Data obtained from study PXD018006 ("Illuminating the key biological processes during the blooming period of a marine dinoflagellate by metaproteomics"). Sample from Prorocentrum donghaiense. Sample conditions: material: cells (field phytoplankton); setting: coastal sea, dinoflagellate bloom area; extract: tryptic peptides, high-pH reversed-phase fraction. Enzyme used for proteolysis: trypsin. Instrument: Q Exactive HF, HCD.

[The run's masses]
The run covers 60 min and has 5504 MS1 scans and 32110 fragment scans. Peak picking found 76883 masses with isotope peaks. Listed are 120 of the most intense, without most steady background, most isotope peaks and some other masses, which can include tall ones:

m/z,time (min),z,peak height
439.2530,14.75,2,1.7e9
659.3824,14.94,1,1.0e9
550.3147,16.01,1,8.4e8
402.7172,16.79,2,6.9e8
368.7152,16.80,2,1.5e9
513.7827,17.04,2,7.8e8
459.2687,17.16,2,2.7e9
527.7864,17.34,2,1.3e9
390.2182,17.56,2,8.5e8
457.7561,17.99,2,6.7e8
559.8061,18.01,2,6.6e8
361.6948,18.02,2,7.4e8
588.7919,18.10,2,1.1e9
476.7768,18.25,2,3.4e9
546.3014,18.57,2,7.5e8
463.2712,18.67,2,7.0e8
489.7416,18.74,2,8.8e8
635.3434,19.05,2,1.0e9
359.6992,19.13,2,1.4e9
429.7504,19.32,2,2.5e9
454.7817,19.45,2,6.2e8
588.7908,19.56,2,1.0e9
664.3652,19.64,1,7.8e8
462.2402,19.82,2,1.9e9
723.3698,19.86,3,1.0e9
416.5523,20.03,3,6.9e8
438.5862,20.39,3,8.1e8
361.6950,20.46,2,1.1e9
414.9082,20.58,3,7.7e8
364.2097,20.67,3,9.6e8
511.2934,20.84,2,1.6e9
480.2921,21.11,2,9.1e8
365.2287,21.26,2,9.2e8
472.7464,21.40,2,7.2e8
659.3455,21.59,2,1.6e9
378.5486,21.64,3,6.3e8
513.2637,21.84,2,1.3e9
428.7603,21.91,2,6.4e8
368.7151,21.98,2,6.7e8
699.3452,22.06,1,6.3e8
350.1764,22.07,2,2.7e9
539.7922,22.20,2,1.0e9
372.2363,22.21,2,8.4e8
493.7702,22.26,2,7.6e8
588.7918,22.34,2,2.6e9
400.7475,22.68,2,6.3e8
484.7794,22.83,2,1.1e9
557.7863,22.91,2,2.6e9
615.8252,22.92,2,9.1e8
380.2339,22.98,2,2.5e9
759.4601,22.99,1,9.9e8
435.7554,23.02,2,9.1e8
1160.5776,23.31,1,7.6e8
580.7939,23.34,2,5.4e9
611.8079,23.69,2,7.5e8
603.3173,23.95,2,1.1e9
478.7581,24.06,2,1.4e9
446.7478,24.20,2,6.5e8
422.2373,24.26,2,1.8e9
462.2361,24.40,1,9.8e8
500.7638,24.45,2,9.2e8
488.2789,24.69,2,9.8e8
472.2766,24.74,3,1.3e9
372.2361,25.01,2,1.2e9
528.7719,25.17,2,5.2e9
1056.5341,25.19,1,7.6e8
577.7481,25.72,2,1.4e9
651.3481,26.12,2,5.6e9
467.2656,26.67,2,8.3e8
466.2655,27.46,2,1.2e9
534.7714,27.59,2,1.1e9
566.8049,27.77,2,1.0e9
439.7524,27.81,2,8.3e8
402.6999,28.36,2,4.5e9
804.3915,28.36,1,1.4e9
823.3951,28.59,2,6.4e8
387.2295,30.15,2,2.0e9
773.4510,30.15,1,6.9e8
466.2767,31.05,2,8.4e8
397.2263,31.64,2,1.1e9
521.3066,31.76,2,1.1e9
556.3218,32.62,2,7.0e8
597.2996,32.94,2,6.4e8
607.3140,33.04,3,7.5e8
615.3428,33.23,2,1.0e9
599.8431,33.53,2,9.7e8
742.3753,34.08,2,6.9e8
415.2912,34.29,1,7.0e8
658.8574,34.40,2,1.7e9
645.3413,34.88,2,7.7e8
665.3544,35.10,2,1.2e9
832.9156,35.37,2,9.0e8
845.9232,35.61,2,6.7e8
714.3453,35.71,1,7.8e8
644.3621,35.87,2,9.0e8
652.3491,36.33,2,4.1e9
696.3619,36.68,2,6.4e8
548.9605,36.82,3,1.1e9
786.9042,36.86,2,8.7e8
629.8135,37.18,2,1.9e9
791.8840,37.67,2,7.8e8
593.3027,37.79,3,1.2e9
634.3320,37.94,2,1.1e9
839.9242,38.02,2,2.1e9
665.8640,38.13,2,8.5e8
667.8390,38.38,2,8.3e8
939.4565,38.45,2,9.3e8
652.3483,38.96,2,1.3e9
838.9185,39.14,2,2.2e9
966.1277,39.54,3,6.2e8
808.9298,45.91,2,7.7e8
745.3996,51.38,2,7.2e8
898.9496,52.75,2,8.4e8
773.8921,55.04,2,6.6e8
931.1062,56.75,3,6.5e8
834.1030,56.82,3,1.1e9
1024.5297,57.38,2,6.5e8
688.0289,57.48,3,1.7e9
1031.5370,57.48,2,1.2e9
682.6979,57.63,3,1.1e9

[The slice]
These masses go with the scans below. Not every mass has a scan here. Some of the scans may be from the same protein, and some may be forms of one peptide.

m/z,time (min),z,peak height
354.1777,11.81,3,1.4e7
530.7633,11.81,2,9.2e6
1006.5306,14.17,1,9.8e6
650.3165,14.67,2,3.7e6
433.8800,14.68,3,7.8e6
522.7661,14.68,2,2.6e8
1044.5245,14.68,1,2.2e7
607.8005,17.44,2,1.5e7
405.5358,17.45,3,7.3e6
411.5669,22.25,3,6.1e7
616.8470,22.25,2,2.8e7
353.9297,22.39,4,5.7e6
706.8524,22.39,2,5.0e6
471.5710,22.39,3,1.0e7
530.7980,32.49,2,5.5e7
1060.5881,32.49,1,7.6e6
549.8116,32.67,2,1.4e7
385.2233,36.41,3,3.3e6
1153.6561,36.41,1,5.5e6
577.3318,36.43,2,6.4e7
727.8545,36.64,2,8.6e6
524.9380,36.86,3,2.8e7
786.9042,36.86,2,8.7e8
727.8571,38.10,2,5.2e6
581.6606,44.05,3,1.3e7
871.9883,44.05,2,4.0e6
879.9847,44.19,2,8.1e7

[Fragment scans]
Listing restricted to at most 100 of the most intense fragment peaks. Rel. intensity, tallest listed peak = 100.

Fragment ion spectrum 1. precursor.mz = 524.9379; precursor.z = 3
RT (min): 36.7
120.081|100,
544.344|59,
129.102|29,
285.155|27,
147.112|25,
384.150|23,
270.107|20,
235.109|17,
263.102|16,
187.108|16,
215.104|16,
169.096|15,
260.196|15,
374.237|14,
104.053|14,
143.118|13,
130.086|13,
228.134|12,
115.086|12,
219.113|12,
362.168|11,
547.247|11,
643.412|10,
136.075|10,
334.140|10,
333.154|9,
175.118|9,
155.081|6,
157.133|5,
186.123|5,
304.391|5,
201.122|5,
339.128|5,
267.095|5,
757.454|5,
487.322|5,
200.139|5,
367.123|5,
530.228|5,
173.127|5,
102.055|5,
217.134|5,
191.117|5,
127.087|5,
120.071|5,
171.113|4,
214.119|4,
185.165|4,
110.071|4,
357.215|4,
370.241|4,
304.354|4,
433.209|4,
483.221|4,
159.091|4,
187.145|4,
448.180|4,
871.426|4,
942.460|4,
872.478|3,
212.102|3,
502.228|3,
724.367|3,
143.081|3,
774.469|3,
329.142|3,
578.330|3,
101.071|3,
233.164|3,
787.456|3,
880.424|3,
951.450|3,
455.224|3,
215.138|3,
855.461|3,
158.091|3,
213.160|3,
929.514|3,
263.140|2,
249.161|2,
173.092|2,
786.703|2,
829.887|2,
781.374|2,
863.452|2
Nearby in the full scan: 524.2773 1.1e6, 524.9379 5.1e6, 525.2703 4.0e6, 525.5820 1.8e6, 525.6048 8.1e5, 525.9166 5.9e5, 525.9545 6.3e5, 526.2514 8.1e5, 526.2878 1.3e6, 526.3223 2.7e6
Assignments:
  147.112 y1 +K
  260.196 y2 +I
  374.237 y3 +N
  487.322 y4 +L
  544.344 y5 +G
  643.412 y6 +V
  757.454 y7 +N
  872.478 y8 +D
  929.514 y9 +G
  215.104 b2 +VD
  362.168 b3 +F
  433.209 b4 +A
  547.247 b5 +N
  129.102 y1-H2O
  130.086 y1-NH3
  357.215 y3-NH3
  855.461 y8-NH3
  530.228 b5-NH3
  187.108 a2
  127.087 PG-CO internal
  143.118 GL-CO internal
  155.081 PG internal
  171.113 GL internal
  186.123 NV-CO internal
  191.117 FA-CO internal
  200.139 LN-CO internal
  212.102 NP internal
  214.119 NV internal
  219.113 FA internal
  228.134 LN internal
  235.109 DF-CO internal
  263.102 DF internal
  270.107 PGD internal
  285.155 GLN internal
  329.142 DNV internal
  333.154 FAN internal
  334.140 DFA internal
  384.150 NPGD internal
  448.180 DFAN internal
  483.221 PGDNV internal
  120.081 imm F
Sequences that fit:
1) VDFANPGDNVGLNIK - 99%

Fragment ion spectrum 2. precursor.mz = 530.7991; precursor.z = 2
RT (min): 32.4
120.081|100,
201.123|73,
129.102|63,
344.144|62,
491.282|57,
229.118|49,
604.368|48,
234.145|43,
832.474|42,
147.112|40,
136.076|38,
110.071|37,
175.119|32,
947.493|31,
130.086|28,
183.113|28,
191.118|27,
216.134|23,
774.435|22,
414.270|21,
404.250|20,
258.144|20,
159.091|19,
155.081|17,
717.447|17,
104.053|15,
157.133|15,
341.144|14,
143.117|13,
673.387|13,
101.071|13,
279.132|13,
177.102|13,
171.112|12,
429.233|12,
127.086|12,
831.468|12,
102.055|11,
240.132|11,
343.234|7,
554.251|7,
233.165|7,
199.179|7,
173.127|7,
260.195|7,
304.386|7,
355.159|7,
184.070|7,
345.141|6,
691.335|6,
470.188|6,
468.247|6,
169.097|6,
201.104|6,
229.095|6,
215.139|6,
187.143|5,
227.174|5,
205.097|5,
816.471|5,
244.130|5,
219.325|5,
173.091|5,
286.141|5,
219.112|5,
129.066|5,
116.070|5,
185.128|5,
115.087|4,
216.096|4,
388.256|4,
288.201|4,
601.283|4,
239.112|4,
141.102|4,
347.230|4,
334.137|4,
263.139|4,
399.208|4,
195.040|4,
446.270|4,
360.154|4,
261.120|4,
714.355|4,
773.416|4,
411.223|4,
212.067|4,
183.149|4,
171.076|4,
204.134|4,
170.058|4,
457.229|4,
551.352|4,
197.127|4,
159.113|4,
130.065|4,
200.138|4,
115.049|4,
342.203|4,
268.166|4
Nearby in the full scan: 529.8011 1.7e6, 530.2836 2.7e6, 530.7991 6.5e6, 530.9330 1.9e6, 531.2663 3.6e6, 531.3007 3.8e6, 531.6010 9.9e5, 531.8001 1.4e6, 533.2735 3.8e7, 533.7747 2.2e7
Assignments:
  147.112 y1 +K
  234.145 y2 +S
  347.230 y3 +I
  404.250 y4 +G
  491.282 y5 +S
  604.368 y6 +I
  717.447 y7 +I
  832.474 y8 +D
  947.493 y9 +D
  229.118 b2 +ID
  344.144 b3 +D
  457.229 b4 +I
  714.355 b7 +ISG
  129.102 y1-H2O
  130.086 y1-NH3
  216.134 y2-H2O
  201.123 a2
  429.233 a4
  240.132 ISG-H2O internal
  258.144 ISG internal
  342.203 DII internal
Sequences that fit:
1) IDDIISGISK - 99%

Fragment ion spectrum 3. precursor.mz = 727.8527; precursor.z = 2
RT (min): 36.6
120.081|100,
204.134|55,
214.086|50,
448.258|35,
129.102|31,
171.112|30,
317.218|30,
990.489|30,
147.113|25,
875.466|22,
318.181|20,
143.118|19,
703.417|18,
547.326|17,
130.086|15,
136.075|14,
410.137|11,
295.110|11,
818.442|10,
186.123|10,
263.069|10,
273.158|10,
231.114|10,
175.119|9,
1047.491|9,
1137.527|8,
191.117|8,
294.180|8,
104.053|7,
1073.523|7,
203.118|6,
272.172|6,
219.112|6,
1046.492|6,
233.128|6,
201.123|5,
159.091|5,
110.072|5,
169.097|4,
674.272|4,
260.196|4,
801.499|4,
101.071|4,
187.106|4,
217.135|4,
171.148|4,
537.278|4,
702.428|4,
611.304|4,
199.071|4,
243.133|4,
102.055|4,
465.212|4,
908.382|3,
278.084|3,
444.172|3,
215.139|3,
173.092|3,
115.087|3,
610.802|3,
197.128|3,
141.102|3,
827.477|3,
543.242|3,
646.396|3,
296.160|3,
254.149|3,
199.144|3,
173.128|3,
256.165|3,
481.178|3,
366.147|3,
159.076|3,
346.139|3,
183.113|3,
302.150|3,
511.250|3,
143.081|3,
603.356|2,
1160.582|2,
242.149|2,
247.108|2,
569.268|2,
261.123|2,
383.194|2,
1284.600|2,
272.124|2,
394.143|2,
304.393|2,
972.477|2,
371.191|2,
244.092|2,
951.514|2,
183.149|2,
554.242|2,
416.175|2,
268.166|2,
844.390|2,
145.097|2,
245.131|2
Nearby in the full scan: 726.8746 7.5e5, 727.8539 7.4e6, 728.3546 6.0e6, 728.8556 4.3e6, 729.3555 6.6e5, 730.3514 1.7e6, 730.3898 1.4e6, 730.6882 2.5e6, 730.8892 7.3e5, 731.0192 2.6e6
Assignments:
  147.113 y1 +K
  204.134 y2 +G
  317.218 y3 +L
  448.258 y4 +M
  547.326 y5 +V
  646.396 y6 +V
  703.417 y7 +G
  818.442 y8 +N(+0.98)
  875.466 y9 +G
  990.489 y10 +D
  1137.527 y11 +M(+15.99)
  569.268 y11^2
  1284.600 y12 +F
  171.112 b2 +VA
  318.181 b3 +F
  465.212 b4 +M(+15.99)
  908.382 b9
  129.102 y1-H2O
  130.086 y1-NH3
  186.123 y2-H2O
  187.106 y2-NH3
  972.477 y10-H2O
  1073.523 y11-CH4SO
  143.118 a2
  171.148 VV-CO internal
  191.117 AF-CO internal
  199.144 VV internal
  217.135 ML-CO internal
  219.112 AF internal
  231.114 VM internal
  245.131 ML internal
  256.165 GVV internal
  263.069 M(+15.99)D internal
  272.124 N(+0.98)GV internal
  295.110 FM(+15.99) internal
  366.147 AFM(+15.99) internal
  371.191 N(+0.98)GVV internal
  410.137 FM(+15.99)D internal
  481.178 AFM(+15.99)D internal
  104.053 imm M
  120.081 imm F
Sequences that fit:
1) VAFM(+15.99)DGN(+0.98)GVVMLGK - 99%

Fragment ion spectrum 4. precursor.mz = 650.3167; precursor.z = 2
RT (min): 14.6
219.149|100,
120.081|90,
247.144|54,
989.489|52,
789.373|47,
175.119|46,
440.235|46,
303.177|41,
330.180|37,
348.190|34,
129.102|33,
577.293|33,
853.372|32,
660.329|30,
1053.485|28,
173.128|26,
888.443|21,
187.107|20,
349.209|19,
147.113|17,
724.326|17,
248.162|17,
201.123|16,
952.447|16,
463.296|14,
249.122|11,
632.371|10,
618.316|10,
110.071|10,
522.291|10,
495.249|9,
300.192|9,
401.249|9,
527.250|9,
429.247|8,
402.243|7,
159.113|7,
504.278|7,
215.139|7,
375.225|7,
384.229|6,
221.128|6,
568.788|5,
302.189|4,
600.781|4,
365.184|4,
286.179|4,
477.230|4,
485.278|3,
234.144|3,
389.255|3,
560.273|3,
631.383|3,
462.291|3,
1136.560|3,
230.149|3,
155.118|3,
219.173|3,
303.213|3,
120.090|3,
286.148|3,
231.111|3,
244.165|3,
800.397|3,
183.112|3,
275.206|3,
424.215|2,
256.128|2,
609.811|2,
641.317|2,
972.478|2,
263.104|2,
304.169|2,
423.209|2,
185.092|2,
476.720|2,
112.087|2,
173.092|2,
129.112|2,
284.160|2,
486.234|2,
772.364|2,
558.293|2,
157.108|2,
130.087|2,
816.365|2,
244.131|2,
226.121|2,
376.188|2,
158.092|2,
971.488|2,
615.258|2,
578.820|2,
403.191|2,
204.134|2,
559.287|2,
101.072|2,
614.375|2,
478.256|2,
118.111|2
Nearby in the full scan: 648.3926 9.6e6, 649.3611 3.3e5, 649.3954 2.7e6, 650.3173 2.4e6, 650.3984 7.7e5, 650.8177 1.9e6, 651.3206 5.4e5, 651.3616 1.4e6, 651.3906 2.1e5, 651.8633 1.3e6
Assignments:
  175.119 y1 +R
  303.177 y2 +Q
  440.235 y3 +H
  577.293 y4 +H
  724.326 y5 +M(+15.99)
  853.372 y6 +E
  952.447 y7 +V
  476.720 y7^2
  1053.485 y8 +T
  527.250 y8^2
  600.781 y9^2 +F
  247.144 b2 +VF
  348.190 b3 +T
  157.108 y1-H2O
  158.092 y1-NH3
  286.148 y2-NH3
  423.209 y3-NH3
  559.287 y4-H2O
  560.273 y4-NH3
  660.329 y5-CH4SO
  789.373 y6-CH4SO
  888.443 y7-CH4SO
  989.489 y8-CH4SO
  495.249 y8-CH4SO^2
  1136.560 y9-CH4SO
  330.180 b3-H2O
  429.247 b4-H2O
  558.293 b5-H2O
  219.149 a2
  618.316 p-CH4SO^2
  641.317 p-H2O^2
  173.128 TV-CO internal
  183.112 TV-H2O internal
  201.123 TV internal
  221.128 FT-CO internal
  231.111 FT-H2O internal
  249.122 FT internal
  477.230 FTVE internal
  101.072 imm Q
  110.071 imm H
  112.087 imm R-NH3
  120.081 imm F
  129.112 imm R
Sequences that fit:
1) VFTVEM(+15.99)HHQR - 99%

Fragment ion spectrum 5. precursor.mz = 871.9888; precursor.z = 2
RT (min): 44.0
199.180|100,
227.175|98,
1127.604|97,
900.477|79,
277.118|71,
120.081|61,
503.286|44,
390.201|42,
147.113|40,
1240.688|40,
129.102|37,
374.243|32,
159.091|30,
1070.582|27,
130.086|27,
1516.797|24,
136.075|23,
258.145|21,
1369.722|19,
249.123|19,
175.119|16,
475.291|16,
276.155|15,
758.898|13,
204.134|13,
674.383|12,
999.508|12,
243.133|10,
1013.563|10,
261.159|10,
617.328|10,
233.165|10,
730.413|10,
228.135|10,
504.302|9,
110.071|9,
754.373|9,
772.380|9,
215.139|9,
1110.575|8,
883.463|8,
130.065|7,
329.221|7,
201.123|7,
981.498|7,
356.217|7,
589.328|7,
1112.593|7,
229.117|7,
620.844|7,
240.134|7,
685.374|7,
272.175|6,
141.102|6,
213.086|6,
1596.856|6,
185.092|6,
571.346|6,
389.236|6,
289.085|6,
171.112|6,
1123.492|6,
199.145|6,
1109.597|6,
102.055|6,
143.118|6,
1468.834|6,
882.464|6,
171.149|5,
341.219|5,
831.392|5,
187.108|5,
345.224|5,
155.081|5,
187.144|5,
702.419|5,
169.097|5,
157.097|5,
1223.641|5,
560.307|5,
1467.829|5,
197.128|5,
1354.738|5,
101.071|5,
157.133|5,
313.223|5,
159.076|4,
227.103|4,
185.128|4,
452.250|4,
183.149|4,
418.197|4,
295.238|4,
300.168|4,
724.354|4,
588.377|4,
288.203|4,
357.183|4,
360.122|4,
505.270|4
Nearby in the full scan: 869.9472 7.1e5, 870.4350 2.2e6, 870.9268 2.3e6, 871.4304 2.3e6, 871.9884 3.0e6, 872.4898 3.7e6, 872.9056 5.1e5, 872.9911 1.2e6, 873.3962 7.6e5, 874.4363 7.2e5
Assignments:
  147.113 y1 +K
  276.155 y2 +E
  389.236 y3 +L
  674.383 y5 +RE
  900.477 y7 +PE
  1013.563 y8 +L
  1070.582 y9 +G
  1127.604 y10 +G
  1240.688 y11 +L
  620.844 y11^2
  1369.722 y12 +E
  685.374 y12^2
  1516.797 y13 +F
  758.898 y13^2
  227.175 b2 +LI
  374.243 b3 +F
  503.286 b4 +E
  730.413 b7 +LGG
  1354.738 b12
  1467.829 b13 +L
  1596.856 b14 +E
  129.102 y1-H2O
  130.086 y1-NH3
  258.145 y2-H2O
  882.464 y7-H2O
  1109.597 y10-H2O
  1110.575 y10-NH3
  199.180 a2
  475.291 a4
  702.419 a7
  143.118 LG-CO internal
  171.112 LG internal
  215.139 EL-CO internal
  227.103 PE internal
  228.135 LGG internal
  233.165 IF-CO internal
  243.133 EL internal
  249.123 FE-CO internal
  261.159 IF internal
  277.118 FE internal
  341.219 LGGL internal
  390.201 IFE internal
  754.373 PERELE internal
  102.055 imm E
  120.081 imm F
  1468.834 b13+i
Sequences that fit:
1) LIFELGGLPERELEK - 99%

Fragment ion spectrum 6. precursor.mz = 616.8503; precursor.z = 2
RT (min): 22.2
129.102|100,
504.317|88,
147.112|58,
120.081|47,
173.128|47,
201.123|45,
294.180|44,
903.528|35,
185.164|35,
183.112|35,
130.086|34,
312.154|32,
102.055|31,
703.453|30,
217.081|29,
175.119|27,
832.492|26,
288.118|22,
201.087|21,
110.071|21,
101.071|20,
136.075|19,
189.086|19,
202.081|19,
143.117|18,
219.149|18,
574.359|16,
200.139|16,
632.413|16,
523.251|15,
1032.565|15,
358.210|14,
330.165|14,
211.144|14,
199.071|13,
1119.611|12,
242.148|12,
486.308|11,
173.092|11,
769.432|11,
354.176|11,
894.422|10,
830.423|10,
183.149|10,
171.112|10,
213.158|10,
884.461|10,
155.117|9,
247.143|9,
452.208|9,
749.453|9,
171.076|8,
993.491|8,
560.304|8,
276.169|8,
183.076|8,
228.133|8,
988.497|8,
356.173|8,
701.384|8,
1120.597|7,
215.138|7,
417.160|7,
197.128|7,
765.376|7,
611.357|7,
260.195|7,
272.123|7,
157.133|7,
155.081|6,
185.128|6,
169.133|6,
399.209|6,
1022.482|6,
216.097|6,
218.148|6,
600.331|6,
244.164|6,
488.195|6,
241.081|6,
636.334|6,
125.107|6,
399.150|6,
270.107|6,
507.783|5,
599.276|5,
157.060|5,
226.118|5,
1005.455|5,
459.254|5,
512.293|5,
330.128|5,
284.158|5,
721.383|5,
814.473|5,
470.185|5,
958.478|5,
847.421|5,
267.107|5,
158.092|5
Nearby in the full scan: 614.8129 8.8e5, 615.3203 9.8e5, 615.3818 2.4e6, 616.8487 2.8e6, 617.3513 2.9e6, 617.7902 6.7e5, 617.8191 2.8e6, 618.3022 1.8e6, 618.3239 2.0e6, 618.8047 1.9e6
Assignments:
  147.112 y1 +K
  294.180 y2 +F
  504.317 y4 +PI
  632.413 y5 +K
  703.453 y6 +A
  832.492 y7 +E
  903.528 y8 +A
  1032.565 y9 +E
  1119.611 y10 +S
  560.304 y10^2
  201.123 b2 +LS
  330.165 b3 +E
  129.102 y1-H2O
  130.086 y1-NH3
  276.169 y2-H2O
  486.308 y4-H2O
  814.473 y7-H2O
  507.783 y9-H2O^2
  183.112 b2-H2O
  312.154 b3-H2O
  173.128 a2
  270.107 SEA-H2O internal
  272.123 AEA internal
  288.118 SEA internal
  330.128 EAE internal
  358.210 PIF internal
  417.160 SEAE internal
  102.055 imm E
  120.081 imm F
Sequences that fit:
1) LSEAEAKPIFK - 99%

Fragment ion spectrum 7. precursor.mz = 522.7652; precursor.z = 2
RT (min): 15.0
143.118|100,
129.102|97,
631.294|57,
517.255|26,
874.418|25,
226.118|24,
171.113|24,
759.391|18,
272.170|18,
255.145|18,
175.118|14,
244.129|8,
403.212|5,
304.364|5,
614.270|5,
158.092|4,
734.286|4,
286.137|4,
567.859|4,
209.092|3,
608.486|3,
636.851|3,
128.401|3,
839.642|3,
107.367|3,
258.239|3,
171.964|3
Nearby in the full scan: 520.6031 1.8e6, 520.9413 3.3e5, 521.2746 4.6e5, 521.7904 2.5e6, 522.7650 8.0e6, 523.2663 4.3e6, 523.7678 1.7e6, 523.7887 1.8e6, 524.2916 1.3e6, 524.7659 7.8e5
Assignments:
  175.118 y1 +R
  272.170 y2 +P
  403.212 y3 +M
  517.255 y4 +N
  631.294 y5 +N
  759.391 y6 +K
  874.418 y7 +D
  171.113 b2 +GL
  286.137 b3 +D
  158.092 y1-NH3
  255.145 y2-NH3
  614.270 y5-NH3
  143.118 a2
  244.129 DK internal
Sequences that fit:
1) GLDKNNMPR - 99%

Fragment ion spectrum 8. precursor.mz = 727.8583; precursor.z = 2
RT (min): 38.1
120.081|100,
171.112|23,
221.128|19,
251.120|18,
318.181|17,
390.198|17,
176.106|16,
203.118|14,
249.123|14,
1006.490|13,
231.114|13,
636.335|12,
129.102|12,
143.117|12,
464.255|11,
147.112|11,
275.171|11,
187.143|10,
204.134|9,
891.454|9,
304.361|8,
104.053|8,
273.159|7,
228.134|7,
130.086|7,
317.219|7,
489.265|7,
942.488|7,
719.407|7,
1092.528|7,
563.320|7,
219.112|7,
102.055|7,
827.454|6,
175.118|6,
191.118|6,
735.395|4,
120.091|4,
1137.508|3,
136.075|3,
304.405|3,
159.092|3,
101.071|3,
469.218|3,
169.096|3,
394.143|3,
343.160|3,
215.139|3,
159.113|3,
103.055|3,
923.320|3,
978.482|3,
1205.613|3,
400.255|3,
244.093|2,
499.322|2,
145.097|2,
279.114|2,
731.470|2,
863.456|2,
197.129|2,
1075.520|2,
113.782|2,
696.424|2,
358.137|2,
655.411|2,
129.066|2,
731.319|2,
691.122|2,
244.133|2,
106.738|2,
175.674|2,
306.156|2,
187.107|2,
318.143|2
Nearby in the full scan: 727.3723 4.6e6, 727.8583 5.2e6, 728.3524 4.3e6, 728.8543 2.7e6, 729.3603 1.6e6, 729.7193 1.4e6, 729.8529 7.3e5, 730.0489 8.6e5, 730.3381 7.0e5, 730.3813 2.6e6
The same precursor as scan 3, but 2 min later. A modification may sit on another residue here, which would move the fragments between the two sites. Shared peaks include scan 3's b2, b3, y1, y2, y3 and y11.
Assignments:
  147.112 y1 +K
  204.134 y2 +G
  317.219 y3 +L
  464.255 y4 +M(+15.99)
  563.320 y5 +V
  719.407 y7 +GV
  891.454 y9 +GN(+0.98)
  1006.490 y10 +D
  1137.508 y11 +M
  171.112 b2 +VA
  318.181 b3 +F
  129.102 y1-H2O
  130.086 y1-NH3
  187.107 y2-NH3
  400.255 y4-CH4SO
  499.322 y5-CH4SO
  655.411 y7-CH4SO
  942.488 y10-CH4SO
  143.117 a2
  191.118 AF-CO internal
  219.112 AF internal
  251.120 FM-CO internal
  279.114 FM internal
  394.143 FMD internal
  104.053 imm M
  120.081 imm F
Sequences that fit:
1) VAFMDGN(+0.98)GVVM(+15.99)LGK - 98%

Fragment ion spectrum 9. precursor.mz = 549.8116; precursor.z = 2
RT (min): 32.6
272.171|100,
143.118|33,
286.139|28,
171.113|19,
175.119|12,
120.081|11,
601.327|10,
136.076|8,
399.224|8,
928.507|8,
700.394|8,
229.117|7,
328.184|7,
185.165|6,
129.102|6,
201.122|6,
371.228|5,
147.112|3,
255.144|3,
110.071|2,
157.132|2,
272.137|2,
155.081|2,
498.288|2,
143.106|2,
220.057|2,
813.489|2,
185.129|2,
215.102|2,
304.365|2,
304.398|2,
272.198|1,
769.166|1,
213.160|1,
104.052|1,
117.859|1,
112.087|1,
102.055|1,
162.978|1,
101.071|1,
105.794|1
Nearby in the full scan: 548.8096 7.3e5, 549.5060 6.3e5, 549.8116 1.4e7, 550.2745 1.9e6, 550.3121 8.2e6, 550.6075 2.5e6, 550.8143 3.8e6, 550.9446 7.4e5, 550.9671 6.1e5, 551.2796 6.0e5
Assignments:
  175.119 y1 +R
  272.171 y2 +P
  601.327 y5 +LTD
  700.394 y6 +V
  813.489 y7 +L
  928.507 y8 +D
  171.113 b2 +AV
  286.139 b3 +D
  399.224 b4 +L
  498.288 b5 +V
  255.144 y2-NH3
  143.118 a2
  371.228 a4
  185.165 LV-CO internal
  201.122 DL-CO internal
  213.160 LV internal
  215.102 VD internal
  229.117 DL internal
  328.184 VDL internal
  112.087 imm R-NH3
Sequences that fit:
1) AVDLVLTDPR - 90%

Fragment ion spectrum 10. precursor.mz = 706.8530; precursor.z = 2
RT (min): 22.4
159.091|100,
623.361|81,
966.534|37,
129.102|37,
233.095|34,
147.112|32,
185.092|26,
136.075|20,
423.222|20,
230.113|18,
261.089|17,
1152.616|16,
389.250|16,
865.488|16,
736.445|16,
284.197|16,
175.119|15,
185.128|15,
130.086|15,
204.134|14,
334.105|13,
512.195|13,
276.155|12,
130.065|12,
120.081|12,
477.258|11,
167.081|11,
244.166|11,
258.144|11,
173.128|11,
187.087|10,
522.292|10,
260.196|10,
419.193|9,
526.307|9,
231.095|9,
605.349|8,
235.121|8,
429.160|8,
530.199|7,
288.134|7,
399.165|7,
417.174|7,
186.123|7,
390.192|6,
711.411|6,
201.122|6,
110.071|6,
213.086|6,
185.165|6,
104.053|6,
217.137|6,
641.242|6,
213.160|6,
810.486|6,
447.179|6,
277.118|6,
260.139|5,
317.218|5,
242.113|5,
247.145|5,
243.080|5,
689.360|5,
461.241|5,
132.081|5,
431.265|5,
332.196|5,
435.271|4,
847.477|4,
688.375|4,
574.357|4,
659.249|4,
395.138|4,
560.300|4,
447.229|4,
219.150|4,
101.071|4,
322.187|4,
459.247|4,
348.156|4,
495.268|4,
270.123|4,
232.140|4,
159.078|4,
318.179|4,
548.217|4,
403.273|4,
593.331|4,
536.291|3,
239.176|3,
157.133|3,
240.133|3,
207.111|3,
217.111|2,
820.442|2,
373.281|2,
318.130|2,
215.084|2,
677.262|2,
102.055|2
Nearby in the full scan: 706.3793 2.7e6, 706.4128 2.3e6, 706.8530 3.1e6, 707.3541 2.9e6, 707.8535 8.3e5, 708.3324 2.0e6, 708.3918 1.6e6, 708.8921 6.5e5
Assignments:
  147.112 y1 +K
  389.250 y4 +GGK
  526.307 y5 +H
  623.361 y6 +P
  736.445 y7 +I
  865.488 y8 +E
  966.534 y9 +T
  1152.616 y10 +W
  261.089 b2 +EM
  548.217 b4 +WT
  677.262 b5 +E
  129.102 y1-H2O
  130.086 y1-NH3
  847.477 y8-H2O
  243.080 b2-H2O
  429.160 b3-H2O
  659.249 b5-H2O
  102.055 a1
  233.095 a2
  186.123 GK internal
  213.086 TE-H2O internal
  231.095 TE internal
  260.139 WT-CO internal
  270.123 WT-H2O internal
  288.134 WT internal
  399.165 WTE-H2O internal
  417.174 WTE internal
  477.258 PHGGK internal
  104.053 imm M
  110.071 imm H
  159.091 imm W
Sequences that fit:
1) EMWTEIPHGGKK - 98%

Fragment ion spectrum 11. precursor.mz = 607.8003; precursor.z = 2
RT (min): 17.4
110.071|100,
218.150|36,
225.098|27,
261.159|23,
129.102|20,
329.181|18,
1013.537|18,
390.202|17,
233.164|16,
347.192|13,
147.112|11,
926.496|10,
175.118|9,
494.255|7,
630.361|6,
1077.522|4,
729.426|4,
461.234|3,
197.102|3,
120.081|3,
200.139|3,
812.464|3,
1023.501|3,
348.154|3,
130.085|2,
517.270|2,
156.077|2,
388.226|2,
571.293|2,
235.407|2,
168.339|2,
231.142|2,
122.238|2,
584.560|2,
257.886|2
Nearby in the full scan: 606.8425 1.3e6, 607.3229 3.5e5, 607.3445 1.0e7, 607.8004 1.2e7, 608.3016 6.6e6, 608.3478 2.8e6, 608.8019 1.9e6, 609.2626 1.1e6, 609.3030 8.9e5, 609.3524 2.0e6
Assignments:
  175.118 y1 +R
  388.226 y3 +NV
  517.270 y4 +E
  630.361 y5 +L
  729.426 y6 +V
  1077.522 y9 +SNM(+15.99)
  225.098 b2 +HS
  812.464 y7-CH4SO
  926.496 y8-CH4SO
  1013.537 y9-CH4SO
  197.102 a2
  110.071 imm H
Sequences that fit:
1) HSNM(+15.99)VLENVR - 99%

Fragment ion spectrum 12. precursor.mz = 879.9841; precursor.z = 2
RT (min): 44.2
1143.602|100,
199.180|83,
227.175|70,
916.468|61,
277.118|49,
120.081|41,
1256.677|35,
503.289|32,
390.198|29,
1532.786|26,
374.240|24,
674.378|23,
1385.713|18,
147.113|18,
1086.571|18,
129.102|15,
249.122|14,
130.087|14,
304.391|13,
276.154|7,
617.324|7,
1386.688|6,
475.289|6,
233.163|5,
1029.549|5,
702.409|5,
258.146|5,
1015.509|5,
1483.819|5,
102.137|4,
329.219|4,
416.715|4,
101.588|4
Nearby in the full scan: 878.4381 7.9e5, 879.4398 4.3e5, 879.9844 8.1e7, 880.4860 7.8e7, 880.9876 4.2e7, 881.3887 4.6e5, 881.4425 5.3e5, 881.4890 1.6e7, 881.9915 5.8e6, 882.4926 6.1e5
Relative to scan 5, this peptide measures about 15.99 Da heavier. Recurring here: scan 5's b2, b3, b4, y1, y2 and y5. Moved by the same mass: that scan's b13 to 1483.819, y7 to 916.468, y8 to 1029.549, y9 to 1086.571, y10 to 1143.602.
Assignments:
  147.113 y1 +K
  276.154 y2 +E
  674.378 y5 +REL
  916.468 y7 +P(+15.99)E
  1029.549 y8 +L
  1086.571 y9 +G
  1143.602 y10 +G
  1256.677 y11 +L
  1385.713 y12 +E
  1532.786 y13 +F
  227.175 b2 +LI
  374.240 b3 +F
  503.289 b4 +E
  1483.819 b13
  129.102 y1-H2O
  130.087 y1-NH3
  258.146 y2-H2O
  199.180 a2
  475.289 a4
  249.122 FE-CO internal
  277.118 FE internal
  390.198 IFE internal
  120.081 imm F
Sequences that fit:
1) LIFELGGLP(+15.99)ERELEK - 75%

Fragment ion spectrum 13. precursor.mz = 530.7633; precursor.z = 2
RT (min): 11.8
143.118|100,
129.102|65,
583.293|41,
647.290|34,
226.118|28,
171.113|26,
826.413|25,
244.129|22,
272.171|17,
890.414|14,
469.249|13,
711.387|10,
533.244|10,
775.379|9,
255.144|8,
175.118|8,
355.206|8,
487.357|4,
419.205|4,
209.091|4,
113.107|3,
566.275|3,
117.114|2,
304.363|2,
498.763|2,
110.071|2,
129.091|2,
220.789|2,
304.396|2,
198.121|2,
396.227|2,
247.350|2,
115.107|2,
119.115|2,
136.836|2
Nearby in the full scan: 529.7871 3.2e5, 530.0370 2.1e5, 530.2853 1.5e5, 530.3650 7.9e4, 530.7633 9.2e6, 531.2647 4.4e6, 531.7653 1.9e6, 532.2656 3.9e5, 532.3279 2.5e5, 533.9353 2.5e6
Against scan 7, the neutral mass is about 16.00 Da heavier. Shared peaks include scan 7's b2, y1 and y2. Shifted by that mass: that scan's y3 to 419.205, y4 to 533.244, y5 to 647.290, y6 to 775.379, y7 to 890.414.
Assignments:
  175.118 y1 +R
  272.171 y2 +P
  419.205 y3 +M(+15.99)
  533.244 y4 +N
  647.290 y5 +N
  775.379 y6 +K
  890.414 y7 +D
  171.113 b2 +GL
  255.144 y2-NH3
  355.206 y3-CH4SO
  469.249 y4-CH4SO
  583.293 y5-CH4SO
  711.387 y6-CH4SO
  826.413 y7-CH4SO
  396.227 b4-H2O
  143.118 a2
  498.763 p-CH4SO^2
  244.129 DK internal
Sequences that fit:
1) GLDKNNM(+15.99)PR - 99%

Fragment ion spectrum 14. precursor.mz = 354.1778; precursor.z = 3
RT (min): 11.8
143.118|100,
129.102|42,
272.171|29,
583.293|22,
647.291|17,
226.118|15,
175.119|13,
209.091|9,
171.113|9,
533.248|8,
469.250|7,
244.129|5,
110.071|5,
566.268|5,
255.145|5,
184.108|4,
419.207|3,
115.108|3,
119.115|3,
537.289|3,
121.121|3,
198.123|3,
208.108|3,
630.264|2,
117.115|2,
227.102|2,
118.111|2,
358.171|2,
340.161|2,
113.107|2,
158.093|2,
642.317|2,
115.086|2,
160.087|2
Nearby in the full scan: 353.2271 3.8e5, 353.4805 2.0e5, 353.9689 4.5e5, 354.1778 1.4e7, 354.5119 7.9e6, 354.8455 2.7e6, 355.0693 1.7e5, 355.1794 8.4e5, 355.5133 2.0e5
The same neutral mass as scan 13, in a different charge state and at about the same time. Shared peaks include that scan's b2, y1, y2, y3, y4 and y5.
Assignments:
  175.119 y1 +R
  272.171 y2 +P
  419.207 y3 +M(+15.99)
  533.248 y4 +N
  647.291 y5 +N
  171.113 b2 +GL
  642.317 b6
  158.093 y1-NH3
  255.145 y2-NH3
  469.250 y4-CH4SO
  583.293 y5-CH4SO
  630.264 y5-NH3
  143.118 a2
  244.129 DK internal
  358.171 DKN internal
Sequences that fit:
1) GLDKNNM(+15.99)PR - 99%

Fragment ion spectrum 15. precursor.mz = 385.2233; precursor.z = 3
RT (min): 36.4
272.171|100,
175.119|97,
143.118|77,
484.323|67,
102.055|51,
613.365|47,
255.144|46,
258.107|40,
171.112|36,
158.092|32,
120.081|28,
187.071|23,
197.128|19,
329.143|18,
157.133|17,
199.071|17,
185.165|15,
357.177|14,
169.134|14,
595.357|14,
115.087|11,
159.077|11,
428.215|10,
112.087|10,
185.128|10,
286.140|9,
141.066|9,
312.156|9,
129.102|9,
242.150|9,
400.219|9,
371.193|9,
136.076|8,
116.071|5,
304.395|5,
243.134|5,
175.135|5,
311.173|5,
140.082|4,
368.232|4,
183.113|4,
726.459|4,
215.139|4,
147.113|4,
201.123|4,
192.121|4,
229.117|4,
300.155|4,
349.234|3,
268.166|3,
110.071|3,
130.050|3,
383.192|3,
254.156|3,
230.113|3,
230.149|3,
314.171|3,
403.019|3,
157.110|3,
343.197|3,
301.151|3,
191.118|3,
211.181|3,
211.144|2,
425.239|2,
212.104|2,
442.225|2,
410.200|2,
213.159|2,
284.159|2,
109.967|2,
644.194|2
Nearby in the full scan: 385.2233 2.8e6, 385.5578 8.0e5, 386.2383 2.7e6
Assignments:
  175.119 y1 +R
  272.171 y2 +P
  484.323 y4 +VI
  613.365 y5 +E
  171.112 b2 +AV
  242.150 b3 +A
  357.177 b4 +D
  428.215 b5 +A
  157.110 y1-H2O
  158.092 y1-NH3
  255.144 y2-NH3
  368.232 y3-NH3
  595.357 y5-H2O
  410.200 b5-H2O
  143.118 a2
  400.219 a5
  157.133 AL-CO internal
  159.077 AD-CO internal
  185.128 AL internal
  185.165 VI-CO internal
  187.071 AD internal
  201.123 EV-CO internal
  211.144 IP internal
  213.159 VI internal
  215.139 LE-CO internal
  229.117 EV internal
  243.134 LE internal
  258.107 ADA internal
  286.140 VAD internal
  300.155 DAL internal
  314.171 ALE internal
  371.193 ADAL internal
  102.055 imm E
  112.087 imm R-NH3
Sequences that fit:
1) AVADALEVIPR - 99%

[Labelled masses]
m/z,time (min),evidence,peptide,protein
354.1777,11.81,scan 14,GLDKNNM(+15.99)PR,Tr-type G domain-containing protein (A0ABN9TWG1)
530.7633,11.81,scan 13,GLDKNNM(+15.99)PR,Tr-type G domain-containing protein (A0ABN9TWG1)
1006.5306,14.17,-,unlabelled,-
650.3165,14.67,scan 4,VFTVEM(+15.99)HHQR,Tr-type G domain-containing protein (A0ABN9TWG1)
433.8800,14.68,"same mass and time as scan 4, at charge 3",VFTVEM(+15.99)HHQR,Tr-type G domain-containing protein (A0ABN9TWG1)
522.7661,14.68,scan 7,GLDKNNMPR,Tr-type G domain-containing protein (A0ABN9TWG1)
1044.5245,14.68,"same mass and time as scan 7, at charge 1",GLDKNNMPR,Tr-type G domain-containing protein (A0ABN9TWG1)
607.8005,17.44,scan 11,HSNM(+15.99)VLENVR,Small nuclear ribonucleoprotein Sm D2 (A0A7S2TC73)
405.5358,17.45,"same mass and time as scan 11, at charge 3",HSNM(+15.99)VLENVR,Small nuclear ribonucleoprotein Sm D2 (A0A7S2TC73)
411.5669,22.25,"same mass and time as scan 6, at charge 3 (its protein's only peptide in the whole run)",LSEAEAKPIFK,Protein kinase domain-containing protein (A0ABN9VMV3) (rests on one peptide)
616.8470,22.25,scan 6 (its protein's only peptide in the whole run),LSEAEAKPIFK,Protein kinase domain-containing protein (A0ABN9VMV3) (rests on one peptide)
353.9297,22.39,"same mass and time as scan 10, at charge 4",EMWTEIPHGGKK,Small nuclear ribonucleoprotein Sm D2 (A0A7S2TC73)
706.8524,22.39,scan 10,EMWTEIPHGGKK,Small nuclear ribonucleoprotein Sm D2 (A0A7S2TC73)
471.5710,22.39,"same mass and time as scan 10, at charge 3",EMWTEIPHGGKK,Small nuclear ribonucleoprotein Sm D2 (A0A7S2TC73)
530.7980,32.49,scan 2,IDDIISGISK,T-complex protein 1 subunit gamma (A0ABN9T8B0)
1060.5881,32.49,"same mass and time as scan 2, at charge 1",IDDIISGISK,T-complex protein 1 subunit gamma (A0ABN9T8B0)
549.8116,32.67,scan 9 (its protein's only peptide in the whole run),AVDLVLTDPR,Brix domain-containing protein (A0ABN9RF41) (rests on one peptide)
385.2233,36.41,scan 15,AVADALEVIPR,T-complex protein 1 subunit gamma (A0ABN9T8B0)
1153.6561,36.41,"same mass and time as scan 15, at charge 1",AVADALEVIPR,T-complex protein 1 subunit gamma (A0ABN9T8B0)
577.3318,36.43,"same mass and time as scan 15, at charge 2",AVADALEVIPR,T-complex protein 1 subunit gamma (A0ABN9T8B0)
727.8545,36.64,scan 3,VAFM(+15.99)DGN(+0.98)GVVMLGK,Tr-type G domain-containing protein (A0ABN9TWG1)
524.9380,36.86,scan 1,VDFANPGDNVGLNIK,Tr-type G domain-containing protein (A0ABN9TWG1)
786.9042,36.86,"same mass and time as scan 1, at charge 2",VDFANPGDNVGLNIK,Tr-type G domain-containing protein (A0ABN9TWG1)
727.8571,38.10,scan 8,VAFMDGN(+0.98)GVVM(+15.99)LGK,Tr-type G domain-containing protein (A0ABN9TWG1)
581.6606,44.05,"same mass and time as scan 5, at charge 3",LIFELGGLPERELEK,Tr-type G domain-containing protein (A0ABN9TWG1)
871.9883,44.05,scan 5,LIFELGGLPERELEK,Tr-type G domain-containing protein (A0ABN9TWG1)
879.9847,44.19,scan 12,LIFELGGLP(+15.99)ERELEK (uncertain),"Tr-type G domain-containing protein (A0ABN9TWG1), if the peptide is right"

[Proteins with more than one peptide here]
- Scans 1, 3, 4, 5, 7, 8, 13 and 14: 5 peptides of Tr-type G domain-containing protein (PCOR1329_LOCUS42664, A0ABN9TWG1, Prorocentrum cordatum). These scans cover residues 514-528, 793-826 and 929-942 of its 2461 residues. Scan 12 may belong here too.
- Scans 2 and 15: 2 peptides of T-complex protein 1 subunit gamma (PCOR1329_LOCUS36525, A0ABN9T8B0, Prorocentrum cordatum). These scans cover residues 314-324 and 394-403 of its 429 residues.
- Scans 10 and 11: 2 peptides of Small nuclear ribonucleoprotein Sm D2 (PMIC02512_LOCUS2585, A0A7S2TC73, Prorocentrum micans). These scans cover residues 51-72 of its 101 residues.